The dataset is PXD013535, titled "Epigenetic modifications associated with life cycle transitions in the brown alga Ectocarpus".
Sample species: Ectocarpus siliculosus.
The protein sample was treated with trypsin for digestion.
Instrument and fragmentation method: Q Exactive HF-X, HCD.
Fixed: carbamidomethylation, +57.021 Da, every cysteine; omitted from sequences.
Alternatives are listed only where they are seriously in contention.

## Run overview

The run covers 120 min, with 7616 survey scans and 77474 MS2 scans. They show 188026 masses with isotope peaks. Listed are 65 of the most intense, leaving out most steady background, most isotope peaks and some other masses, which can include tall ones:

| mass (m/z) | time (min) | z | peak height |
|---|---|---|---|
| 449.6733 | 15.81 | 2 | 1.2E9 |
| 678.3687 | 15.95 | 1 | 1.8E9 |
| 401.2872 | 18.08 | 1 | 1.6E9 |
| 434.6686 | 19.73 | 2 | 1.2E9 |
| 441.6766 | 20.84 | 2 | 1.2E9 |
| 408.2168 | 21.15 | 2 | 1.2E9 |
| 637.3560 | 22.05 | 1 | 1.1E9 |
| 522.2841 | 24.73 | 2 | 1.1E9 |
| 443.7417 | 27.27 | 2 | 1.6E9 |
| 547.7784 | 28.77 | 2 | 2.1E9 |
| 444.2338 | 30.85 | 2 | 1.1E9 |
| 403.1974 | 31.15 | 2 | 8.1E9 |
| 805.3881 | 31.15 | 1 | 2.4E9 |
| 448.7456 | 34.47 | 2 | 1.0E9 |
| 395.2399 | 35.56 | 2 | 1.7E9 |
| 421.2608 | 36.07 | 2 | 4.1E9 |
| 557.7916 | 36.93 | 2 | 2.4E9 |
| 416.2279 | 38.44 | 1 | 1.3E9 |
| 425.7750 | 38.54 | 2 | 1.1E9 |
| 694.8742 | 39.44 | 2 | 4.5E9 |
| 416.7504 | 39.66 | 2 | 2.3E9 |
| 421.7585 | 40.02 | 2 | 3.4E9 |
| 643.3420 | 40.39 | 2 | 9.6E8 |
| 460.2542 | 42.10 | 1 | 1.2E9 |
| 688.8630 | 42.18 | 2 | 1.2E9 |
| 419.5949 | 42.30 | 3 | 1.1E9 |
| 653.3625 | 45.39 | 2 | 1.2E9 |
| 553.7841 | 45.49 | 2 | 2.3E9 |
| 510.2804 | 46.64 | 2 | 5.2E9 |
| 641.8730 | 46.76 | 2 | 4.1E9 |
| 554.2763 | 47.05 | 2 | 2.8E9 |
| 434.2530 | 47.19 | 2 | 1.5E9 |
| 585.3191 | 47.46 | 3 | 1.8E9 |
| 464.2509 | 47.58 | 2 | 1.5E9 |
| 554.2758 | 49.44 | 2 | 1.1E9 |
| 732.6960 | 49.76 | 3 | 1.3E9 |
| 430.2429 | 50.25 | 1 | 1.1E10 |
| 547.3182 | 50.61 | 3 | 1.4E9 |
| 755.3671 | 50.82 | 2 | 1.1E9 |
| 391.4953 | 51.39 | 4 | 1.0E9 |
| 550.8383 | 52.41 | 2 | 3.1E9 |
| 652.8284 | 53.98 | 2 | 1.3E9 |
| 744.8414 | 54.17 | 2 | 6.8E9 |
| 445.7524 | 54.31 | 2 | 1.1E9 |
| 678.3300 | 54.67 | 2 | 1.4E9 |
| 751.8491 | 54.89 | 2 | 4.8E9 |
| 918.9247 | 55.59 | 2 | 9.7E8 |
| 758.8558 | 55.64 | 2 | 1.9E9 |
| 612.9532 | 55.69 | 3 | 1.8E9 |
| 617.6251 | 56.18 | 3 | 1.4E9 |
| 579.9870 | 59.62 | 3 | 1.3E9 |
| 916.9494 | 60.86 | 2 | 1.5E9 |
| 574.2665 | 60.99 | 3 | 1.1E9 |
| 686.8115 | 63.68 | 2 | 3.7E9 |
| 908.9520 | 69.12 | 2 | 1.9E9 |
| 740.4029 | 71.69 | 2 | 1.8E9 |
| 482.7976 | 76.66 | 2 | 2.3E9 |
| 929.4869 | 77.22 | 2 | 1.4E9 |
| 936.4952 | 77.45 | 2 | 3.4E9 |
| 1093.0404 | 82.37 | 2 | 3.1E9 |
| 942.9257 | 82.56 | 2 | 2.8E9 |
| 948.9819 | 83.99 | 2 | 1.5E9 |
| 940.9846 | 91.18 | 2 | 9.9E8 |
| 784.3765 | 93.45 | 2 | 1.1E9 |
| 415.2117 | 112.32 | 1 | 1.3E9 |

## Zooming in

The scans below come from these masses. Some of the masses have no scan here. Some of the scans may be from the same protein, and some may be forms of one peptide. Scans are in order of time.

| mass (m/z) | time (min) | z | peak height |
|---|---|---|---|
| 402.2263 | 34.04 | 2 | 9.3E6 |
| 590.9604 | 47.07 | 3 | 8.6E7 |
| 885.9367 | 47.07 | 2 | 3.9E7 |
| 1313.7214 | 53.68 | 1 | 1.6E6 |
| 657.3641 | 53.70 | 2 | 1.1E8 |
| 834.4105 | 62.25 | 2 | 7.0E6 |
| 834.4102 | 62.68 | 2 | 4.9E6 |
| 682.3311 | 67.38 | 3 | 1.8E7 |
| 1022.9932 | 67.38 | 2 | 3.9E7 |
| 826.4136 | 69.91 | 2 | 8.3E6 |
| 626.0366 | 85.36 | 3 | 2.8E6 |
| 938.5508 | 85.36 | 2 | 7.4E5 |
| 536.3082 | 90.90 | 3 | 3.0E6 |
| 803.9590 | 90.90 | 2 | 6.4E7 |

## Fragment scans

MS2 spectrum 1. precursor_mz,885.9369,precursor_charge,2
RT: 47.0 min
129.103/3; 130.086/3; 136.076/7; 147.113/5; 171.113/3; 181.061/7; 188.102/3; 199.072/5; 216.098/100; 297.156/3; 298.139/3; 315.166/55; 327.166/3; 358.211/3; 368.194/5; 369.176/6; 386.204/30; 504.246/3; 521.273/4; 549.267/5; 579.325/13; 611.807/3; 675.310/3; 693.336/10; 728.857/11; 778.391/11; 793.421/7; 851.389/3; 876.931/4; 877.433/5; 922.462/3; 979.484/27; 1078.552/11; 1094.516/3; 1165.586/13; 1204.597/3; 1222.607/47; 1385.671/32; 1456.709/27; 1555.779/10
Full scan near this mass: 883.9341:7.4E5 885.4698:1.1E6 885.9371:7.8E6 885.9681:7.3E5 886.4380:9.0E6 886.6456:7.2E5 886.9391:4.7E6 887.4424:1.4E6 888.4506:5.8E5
Call: SQVAYGSVGEVDRFEK
Posterior probability: 99%
Competing matches: n/a
Peak assignments: {"147.11": "y1", "579.33": "y4", "793.42": "y6", "922.46": "y7", "979.48": "y8", "1078.55": "y9", "1165.59": "y10", "1222.61": "y11", "611.81": "y11 2+", "1385.67": "y12", "693.34": "y12 2+", "1456.71": "y13", "728.86": "y13 2+", "1555.78": "y14", "778.39": "y14 2+", "216.10": "b2", "315.17": "b3", "386.20": "b4", "549.27": "b5", "129.10": "y1-H2O", "130.09": "y1-NH3", "1204.60": "y11-H2O", "199.07": "b2-NH3", "297.16": "b3-H2O", "298.14": "b3-NH3", "368.19": "b4-H2O", "369.18": "b4-NH3", "675.31": "b7-H2O", "188.10": "a2", "358.21": "a4", "521.27": "a5", "876.93": "precursor-H2O 2+", "171.11": "int VA", "136.08": "imm. Y", "877.43": "precursor-H2O 2+ isotope"}

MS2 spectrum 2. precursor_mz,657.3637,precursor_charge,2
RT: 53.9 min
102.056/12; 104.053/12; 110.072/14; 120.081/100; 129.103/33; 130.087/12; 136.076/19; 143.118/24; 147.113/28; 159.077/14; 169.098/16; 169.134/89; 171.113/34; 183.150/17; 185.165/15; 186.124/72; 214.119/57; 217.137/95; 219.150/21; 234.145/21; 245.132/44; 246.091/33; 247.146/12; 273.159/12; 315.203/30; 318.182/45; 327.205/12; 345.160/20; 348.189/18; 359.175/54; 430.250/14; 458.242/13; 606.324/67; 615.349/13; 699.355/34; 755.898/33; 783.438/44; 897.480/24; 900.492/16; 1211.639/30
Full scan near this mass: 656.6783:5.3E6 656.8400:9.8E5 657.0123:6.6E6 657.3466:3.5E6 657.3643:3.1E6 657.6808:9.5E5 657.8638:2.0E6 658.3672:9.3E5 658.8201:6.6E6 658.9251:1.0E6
Call: GIFVNPASAAAPAK
Posterior probability: 99%
Competing matches: n/a
Peak assignments: {"147.11": "y1", "315.20": "y3", "615.35": "y7", "783.44": "y9", "897.48": "y10", "171.11": "b2", "318.18": "b3", "129.10": "y1-H2O", "130.09": "y1-NH3", "143.12": "a2", "214.12": "int AAA", "120.08": "imm. F"}
Another precursor seems to contribute: IMNVIGEPVDERGPINSK/3 at m/z 656.68, with y2 234.15, b2 245.13, y3 348.19, b3 359.18, b4 458.24, y8 900.49, y11 1211.64

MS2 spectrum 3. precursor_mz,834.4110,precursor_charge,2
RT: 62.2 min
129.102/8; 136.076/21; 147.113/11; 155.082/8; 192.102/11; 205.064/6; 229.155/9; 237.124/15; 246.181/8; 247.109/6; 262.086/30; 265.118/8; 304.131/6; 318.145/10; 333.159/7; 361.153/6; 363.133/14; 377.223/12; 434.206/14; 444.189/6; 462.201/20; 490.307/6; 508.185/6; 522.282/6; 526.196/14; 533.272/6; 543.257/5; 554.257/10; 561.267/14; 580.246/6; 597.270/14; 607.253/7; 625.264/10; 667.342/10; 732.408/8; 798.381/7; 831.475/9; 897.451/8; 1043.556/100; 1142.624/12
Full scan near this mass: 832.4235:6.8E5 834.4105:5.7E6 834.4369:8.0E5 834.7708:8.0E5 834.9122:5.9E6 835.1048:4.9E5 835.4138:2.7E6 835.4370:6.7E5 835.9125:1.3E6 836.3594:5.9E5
Call: YTGGM[Oxidation]VPDVNQIMVK
Posterior probability: 99%
Competing matches: n/a
Peak assignments: {"147.11": "y1", "246.18": "y2", "377.22": "y3", "490.31": "y4", "732.41": "y6", "831.48": "y7", "1043.56": "y9", "522.28": "y9 2+", "1142.62": "y10", "265.12": "b2", "526.20": "b5", "625.26": "b6", "129.10": "y1-H2O", "229.16": "y2-NH3", "247.11": "b2-H2O", "304.13": "b3-H2O", "361.15": "b4-H2O", "462.20": "b5-CH4SO", "508.19": "b5-H2O", "561.27": "b6-CH4SO", "607.25": "b6-H2O", "237.12": "a2", "597.27": "a6", "205.06": "int GM[Oxidation]", "262.09": "int GGM[Oxidation]", "363.13": "int TGGM[Oxidation]", "554.26": "int PDVNQ", "667.34": "int PDVNQI", "136.08": "imm. Y"}

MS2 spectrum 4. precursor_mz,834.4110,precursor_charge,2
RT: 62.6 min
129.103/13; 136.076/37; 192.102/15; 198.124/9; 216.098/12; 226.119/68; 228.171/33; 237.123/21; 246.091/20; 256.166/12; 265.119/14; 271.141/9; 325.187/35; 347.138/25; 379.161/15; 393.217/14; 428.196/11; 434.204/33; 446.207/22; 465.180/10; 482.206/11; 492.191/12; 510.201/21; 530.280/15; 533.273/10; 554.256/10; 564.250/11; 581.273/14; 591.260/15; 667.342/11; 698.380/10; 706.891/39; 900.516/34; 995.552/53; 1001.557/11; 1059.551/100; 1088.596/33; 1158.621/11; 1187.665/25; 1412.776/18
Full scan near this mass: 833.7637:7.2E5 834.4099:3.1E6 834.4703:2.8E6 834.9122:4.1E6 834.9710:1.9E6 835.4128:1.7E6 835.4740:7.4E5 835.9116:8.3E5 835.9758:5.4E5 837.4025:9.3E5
Call: YTGGMVPDVNQIM[Oxidation]VK
Posterior probability: 90%
Competing matches: n/a
Peak assignments: {"393.22": "y3", "1059.55": "y9", "530.28": "y9 2+", "1158.62": "y10", "265.12": "b2", "379.16": "b4", "510.20": "b5", "129.10": "y1-H2O", "228.17": "y2-H2O", "995.55": "y9-CH4SO", "492.19": "b5-H2O", "591.26": "b6-H2O", "237.12": "a2", "482.21": "a5", "216.10": "int TGG", "246.09": "int GGM", "347.14": "int TGGM", "554.26": "int PDVNQ", "667.34": "int PDVNQI", "136.08": "imm. Y"}

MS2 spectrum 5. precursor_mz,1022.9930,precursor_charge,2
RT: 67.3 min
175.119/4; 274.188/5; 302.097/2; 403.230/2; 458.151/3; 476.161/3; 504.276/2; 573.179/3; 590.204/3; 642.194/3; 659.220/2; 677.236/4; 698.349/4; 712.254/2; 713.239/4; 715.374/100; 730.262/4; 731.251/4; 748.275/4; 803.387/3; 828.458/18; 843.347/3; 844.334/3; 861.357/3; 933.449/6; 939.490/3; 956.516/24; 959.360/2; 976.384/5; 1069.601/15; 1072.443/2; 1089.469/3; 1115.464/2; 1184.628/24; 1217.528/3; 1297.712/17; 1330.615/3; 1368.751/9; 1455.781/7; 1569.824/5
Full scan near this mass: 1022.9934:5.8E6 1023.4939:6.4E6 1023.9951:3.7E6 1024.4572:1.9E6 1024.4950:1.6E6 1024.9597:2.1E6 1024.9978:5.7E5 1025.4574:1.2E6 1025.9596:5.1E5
Call: SSDGENSALDIQIPNTEVR
Posterior probability: 99%
Competing matches: n/a
Peak assignments: {"175.12": "y1", "274.19": "y2", "403.23": "y3", "504.28": "y4", "715.37": "y6", "828.46": "y7", "956.52": "y8", "1069.60": "y9", "1184.63": "y10", "1297.71": "y11", "1368.75": "y12", "1455.78": "y13", "1569.82": "y14", "476.16": "b5", "590.20": "b6", "677.24": "b7", "748.28": "b8", "861.36": "b9", "976.38": "b10", "1089.47": "b11", "1217.53": "b12", "1330.62": "b13", "698.35": "y6-NH3", "939.49": "y8-NH3", "458.15": "b5-H2O", "573.18": "b6-NH3", "659.22": "b7-H2O", "730.26": "b8-H2O", "731.25": "b8-NH3", "843.35": "b9-H2O", "844.33": "b9-NH3", "959.36": "b10-NH3", "1072.44": "b11-NH3", "302.10": "int DGE"}

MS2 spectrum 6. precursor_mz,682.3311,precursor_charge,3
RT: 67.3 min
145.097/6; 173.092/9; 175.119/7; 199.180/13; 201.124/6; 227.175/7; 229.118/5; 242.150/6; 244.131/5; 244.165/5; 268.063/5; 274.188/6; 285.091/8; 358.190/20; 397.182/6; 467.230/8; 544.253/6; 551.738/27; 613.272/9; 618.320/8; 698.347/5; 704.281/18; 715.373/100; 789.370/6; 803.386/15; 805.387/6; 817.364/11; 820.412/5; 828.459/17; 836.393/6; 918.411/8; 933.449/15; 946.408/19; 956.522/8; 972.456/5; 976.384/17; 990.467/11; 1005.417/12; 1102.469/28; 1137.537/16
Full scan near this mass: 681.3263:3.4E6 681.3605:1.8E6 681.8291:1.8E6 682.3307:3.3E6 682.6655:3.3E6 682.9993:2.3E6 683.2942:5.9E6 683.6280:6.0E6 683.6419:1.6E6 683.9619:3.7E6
Same neutral mass as scan 5, in a different charge state and at about the same time. Recurring here: that scan's b10, y1, y2, y6, y7 and y8.
Call: SSDGENSALDIQIPNTEVR
Posterior probability: 90%
Competing matches: n/a
Peak assignments: {"175.12": "y1", "274.19": "y2", "618.32": "y5", "715.37": "y6", "358.19": "y6 2+", "828.46": "y7", "956.52": "y8", "976.38": "b10", "244.13": "y4-NH3 2+", "698.35": "y6-NH3"}

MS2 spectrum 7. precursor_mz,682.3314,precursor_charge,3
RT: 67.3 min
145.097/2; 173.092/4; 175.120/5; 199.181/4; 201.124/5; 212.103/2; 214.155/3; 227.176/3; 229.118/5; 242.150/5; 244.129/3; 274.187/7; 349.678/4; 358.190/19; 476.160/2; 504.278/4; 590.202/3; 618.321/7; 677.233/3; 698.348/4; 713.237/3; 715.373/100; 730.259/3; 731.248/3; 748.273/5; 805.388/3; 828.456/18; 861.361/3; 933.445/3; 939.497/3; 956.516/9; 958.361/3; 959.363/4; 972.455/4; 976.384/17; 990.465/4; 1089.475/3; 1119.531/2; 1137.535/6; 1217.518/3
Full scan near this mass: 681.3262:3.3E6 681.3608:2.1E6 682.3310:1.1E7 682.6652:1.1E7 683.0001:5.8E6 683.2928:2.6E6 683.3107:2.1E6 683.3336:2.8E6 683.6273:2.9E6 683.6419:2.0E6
The same precursor as scan 6 and at about the same time. Shared peaks include that scan's b10, y1, y2, y5, y6, y6 2+, y7 and y8.
Call: SSDGENSALDIQIPNTEVR
Posterior probability: 99%
Competing matches: n/a
Peak assignments: {"175.12": "y1", "274.19": "y2", "504.28": "y4", "618.32": "y5", "715.37": "y6", "358.19": "y6 2+", "828.46": "y7", "956.52": "y8", "476.16": "b5", "590.20": "b6", "677.23": "b7", "748.27": "b8", "861.36": "b9", "976.38": "b10", "1089.48": "b11", "1217.52": "b12", "244.13": "y4-NH3 2+", "698.35": "y6-NH3", "349.68": "y6-NH3 2+", "939.50": "y8-NH3", "730.26": "b8-H2O", "731.25": "b8-NH3", "959.36": "b10-NH3", "201.12": "int LD-CO", "212.10": "int PN", "214.16": "int IQ-CO", "229.12": "int LD", "242.15": "int IQ"}

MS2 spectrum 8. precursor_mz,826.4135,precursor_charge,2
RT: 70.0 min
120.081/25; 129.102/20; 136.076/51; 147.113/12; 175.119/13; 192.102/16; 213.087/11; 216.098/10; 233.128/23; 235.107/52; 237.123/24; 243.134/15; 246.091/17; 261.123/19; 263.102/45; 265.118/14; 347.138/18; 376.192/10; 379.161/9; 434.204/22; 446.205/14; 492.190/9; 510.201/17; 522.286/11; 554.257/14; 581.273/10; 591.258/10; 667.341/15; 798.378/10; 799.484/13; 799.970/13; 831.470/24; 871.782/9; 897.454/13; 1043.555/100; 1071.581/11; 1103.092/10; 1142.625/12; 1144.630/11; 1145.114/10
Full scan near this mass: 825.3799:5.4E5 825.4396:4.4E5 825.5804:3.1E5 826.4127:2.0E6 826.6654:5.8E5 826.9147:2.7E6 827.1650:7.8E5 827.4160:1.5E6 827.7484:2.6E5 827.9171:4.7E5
Relative to scan 3, this peptide measures about 15.99 Da lighter. Recurring here: scan 3's b2, y1, y7, y9, y9 2+ and y10. Shifted by that mass: scan 3's b5 to 510.20.
Call: YTGGMVPDVNQIMVK
Posterior probability: 90%
Competing matches: n/a
Peak assignments: {"147.11": "y1", "831.47": "y7", "1043.56": "y9", "522.29": "y9 2+", "1142.63": "y10", "265.12": "b2", "379.16": "b4", "510.20": "b5", "129.10": "y1-H2O", "492.19": "b5-H2O", "591.26": "b6-H2O", "237.12": "a2", "216.10": "int TGG", "246.09": "int GGM", "347.14": "int TGGM", "554.26": "int PDVNQ", "667.34": "int PDVNQI", "136.08": "imm. Y"}

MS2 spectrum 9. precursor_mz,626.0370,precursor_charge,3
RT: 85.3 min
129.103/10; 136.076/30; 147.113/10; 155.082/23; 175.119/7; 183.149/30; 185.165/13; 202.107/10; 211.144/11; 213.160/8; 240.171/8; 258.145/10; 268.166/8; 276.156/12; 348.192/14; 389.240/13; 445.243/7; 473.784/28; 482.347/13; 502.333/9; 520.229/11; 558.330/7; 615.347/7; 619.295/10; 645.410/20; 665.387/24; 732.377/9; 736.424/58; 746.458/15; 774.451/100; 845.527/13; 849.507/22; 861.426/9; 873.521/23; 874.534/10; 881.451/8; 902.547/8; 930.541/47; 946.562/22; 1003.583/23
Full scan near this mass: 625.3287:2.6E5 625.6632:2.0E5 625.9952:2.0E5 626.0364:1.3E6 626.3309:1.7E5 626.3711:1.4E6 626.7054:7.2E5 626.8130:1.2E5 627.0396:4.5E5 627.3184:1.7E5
Call: LRVLYEVGPIAYLIEK
Posterior probability: 99%
Competing matches: n/a
Peak assignments: {"147.11": "y1", "276.16": "y2", "389.24": "y3", "665.39": "y5", "736.42": "y6", "849.51": "y7", "946.56": "y8", "473.78": "y8 2+", "1003.58": "y9", "482.35": "b4", "645.41": "b5", "774.45": "b6", "873.52": "b7", "930.54": "b8", "129.10": "y1-H2O", "258.15": "y2-H2O", "746.46": "a6", "845.53": "a7", "902.55": "a8", "155.08": "int GP", "183.15": "int PI-CO", "185.17": "int VL-CO", "211.14": "int PI", "213.16": "int VL", "268.17": "int GPI", "348.19": "int IAY", "445.24": "int PIAY", "558.33": "int PIAYL", "136.08": "imm. Y"}

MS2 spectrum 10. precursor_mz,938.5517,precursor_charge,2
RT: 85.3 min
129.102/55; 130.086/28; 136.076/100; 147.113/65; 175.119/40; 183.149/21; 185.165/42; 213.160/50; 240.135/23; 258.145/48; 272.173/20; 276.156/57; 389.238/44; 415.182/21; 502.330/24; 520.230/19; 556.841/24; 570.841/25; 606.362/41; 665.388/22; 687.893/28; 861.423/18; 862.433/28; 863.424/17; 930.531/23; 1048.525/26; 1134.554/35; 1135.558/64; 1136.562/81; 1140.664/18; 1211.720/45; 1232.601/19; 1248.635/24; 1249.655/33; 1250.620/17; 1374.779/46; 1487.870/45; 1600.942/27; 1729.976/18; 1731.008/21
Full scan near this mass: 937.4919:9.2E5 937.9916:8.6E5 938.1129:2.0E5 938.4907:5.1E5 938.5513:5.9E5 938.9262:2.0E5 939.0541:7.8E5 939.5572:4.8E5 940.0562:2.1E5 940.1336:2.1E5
Same neutral mass as scan 9, in a different charge state and at about the same time. Recurring here: that scan's b8, y1, y2, y3 and y5.
Call: LRVLYEVGPIAYLIEK
Posterior probability: 90%
Competing matches: n/a
Peak assignments: {"147.11": "y1", "276.16": "y2", "389.24": "y3", "502.33": "y4", "665.39": "y5", "930.53": "b8", "1140.66": "b10", "570.84": "b10 2+", "1211.72": "b11", "606.36": "b11 2+", "1374.78": "b12", "687.89": "b12 2+", "1487.87": "b13", "1600.94": "b14", "1729.98": "b15", "129.10": "y1-H2O", "130.09": "y1-NH3", "258.15": "y2-H2O", "185.17": "int VL-CO", "213.16": "int VL", "136.08": "imm. Y"}

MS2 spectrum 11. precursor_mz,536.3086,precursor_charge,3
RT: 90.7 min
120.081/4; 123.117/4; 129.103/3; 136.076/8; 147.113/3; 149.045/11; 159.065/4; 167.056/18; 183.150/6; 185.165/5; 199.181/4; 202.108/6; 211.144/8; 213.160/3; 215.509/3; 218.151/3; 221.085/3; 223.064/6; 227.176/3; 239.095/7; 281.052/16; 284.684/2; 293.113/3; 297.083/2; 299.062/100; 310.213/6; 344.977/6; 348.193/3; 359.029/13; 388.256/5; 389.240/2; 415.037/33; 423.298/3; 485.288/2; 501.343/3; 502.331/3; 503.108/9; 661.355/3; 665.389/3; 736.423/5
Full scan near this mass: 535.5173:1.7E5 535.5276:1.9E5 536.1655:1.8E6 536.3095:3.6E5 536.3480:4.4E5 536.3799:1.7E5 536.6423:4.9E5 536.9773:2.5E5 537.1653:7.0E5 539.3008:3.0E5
Against scan 10, the neutral mass is about 269.18 Da lighter. The peaks in common include scan 10's y1, y3, y4 and y5. Moved by the same mass: scan 10's b8 to 661.36 (b6 here).
Call: VLYEVGPIAYLIEK
Posterior probability: 90%
Competing matches: n/a
Peak assignments: {"147.11": "y1", "389.24": "y3", "502.33": "y4", "665.39": "y5", "736.42": "y6", "213.16": "b2", "661.36": "b6", "129.10": "y1-H2O", "185.17": "a2", "136.08": "imm. Y"}

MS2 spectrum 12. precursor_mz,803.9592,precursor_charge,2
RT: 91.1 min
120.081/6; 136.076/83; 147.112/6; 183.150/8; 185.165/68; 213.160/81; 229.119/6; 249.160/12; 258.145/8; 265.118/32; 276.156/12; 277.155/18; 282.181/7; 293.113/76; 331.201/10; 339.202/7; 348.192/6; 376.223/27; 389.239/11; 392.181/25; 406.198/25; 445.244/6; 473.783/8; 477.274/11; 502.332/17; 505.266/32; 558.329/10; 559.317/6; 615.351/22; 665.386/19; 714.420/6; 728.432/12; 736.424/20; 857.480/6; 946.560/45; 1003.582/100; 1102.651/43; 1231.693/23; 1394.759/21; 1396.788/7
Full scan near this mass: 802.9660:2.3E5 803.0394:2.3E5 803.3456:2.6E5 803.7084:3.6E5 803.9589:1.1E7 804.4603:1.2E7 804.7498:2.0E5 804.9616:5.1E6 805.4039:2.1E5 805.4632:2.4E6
Same neutral mass as scan 11, at another charge and at about the same time. The peaks in common include that scan's b2, y1, y3, y5 and y6.
Call: VLYEVGPIAYLIEK
Posterior probability: 99%
Competing matches: n/a
Peak assignments: {"147.11": "y1", "276.16": "y2", "389.24": "y3", "665.39": "y5", "736.42": "y6", "946.56": "y8", "473.78": "y8 2+", "1003.58": "y9", "1102.65": "y10", "1231.69": "y11", "1394.76": "y12", "213.16": "b2", "376.22": "b3", "505.27": "b4", "258.15": "y2-H2O", "185.17": "a2", "477.27": "a4", "229.12": "int EV", "249.16": "int LY-CO", "265.12": "int YE-CO", "277.16": "int LY", "282.18": "int PIA", "293.11": "int YE", "339.20": "int GPIA", "348.19": "int IAY", "392.18": "int YEV", "406.20": "int LYE", "445.24": "int PIAY", "558.33": "int PIAYL", "136.08": "imm. Y"}

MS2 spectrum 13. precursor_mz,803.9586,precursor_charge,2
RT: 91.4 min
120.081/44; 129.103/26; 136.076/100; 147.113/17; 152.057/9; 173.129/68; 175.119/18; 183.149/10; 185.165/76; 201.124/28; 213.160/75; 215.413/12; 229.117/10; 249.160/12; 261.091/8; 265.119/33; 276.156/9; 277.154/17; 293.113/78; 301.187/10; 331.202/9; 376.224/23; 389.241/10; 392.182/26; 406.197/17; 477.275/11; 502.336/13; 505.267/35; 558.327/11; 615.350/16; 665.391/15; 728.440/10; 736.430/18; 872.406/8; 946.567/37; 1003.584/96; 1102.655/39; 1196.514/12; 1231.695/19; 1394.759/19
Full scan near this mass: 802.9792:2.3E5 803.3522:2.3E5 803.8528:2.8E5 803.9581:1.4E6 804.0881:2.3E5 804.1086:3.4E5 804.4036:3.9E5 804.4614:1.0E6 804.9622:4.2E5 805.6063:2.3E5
Same precursor as scan 12 and at about the same time. Shared peaks include that scan's y3, y5, y6, y8, y9, y10, y11 and y12.
Call: VLYEVGPIAYLIEK
Posterior probability: 99%
Competing matches: n/a
Peak assignments: {"147.11": "y1", "276.16": "y2", "389.24": "y3", "665.39": "y5", "736.43": "y6", "946.57": "y8", "1003.58": "y9", "1102.66": "y10", "1231.70": "y11", "1394.76": "y12", "213.16": "b2", "376.22": "b3", "505.27": "b4", "129.10": "y1-H2O", "185.17": "a2", "477.28": "a4", "201.12": "int EV-CO", "229.12": "int EV", "249.16": "int LY-CO", "265.12": "int YE-CO", "277.15": "int LY", "293.11": "int YE", "392.18": "int YEV", "406.20": "int LYE", "558.33": "int PIAYL", "136.08": "imm. Y"}

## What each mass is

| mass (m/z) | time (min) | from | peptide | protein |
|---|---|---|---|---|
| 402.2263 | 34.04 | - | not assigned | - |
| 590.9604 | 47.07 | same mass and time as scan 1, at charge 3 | SQVAYGSVGEVDRFEK | SBP |
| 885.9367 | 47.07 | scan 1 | SQVAYGSVGEVDRFEK | SBP |
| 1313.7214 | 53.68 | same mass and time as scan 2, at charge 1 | GIFVNPASAAAPAK | SBP |
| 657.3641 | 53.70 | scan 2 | GIFVNPASAAAPAK | SBP |
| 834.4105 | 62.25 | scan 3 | YTGGM[Oxidation]VPDVNQIMVK | SBP |
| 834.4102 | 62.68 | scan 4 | YTGGMVPDVNQIM[Oxidation]VK | SBP |
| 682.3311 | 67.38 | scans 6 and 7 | SSDGENSALDIQIPNTEVR | SBP |
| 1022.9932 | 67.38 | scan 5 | SSDGENSALDIQIPNTEVR | SBP |
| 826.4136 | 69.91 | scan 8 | YTGGMVPDVNQIMVK | SBP |
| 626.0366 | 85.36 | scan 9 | LRVLYEVGPIAYLIEK | SBP |
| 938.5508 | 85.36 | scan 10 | LRVLYEVGPIAYLIEK | SBP |
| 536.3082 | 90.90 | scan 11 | VLYEVGPIAYLIEK | SBP |
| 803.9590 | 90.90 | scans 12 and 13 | VLYEVGPIAYLIEK | SBP |

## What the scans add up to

- Scans 1, 2, 3, 4, 5, 6, 7, 8, 9, 10, 11, 12 and 13: 6 peptides of Sedoheptulose-bisphosphatase (SBP, D7FKR0). These scans cover residues 284-298, 301-330 and 335-369 of its 380 residues.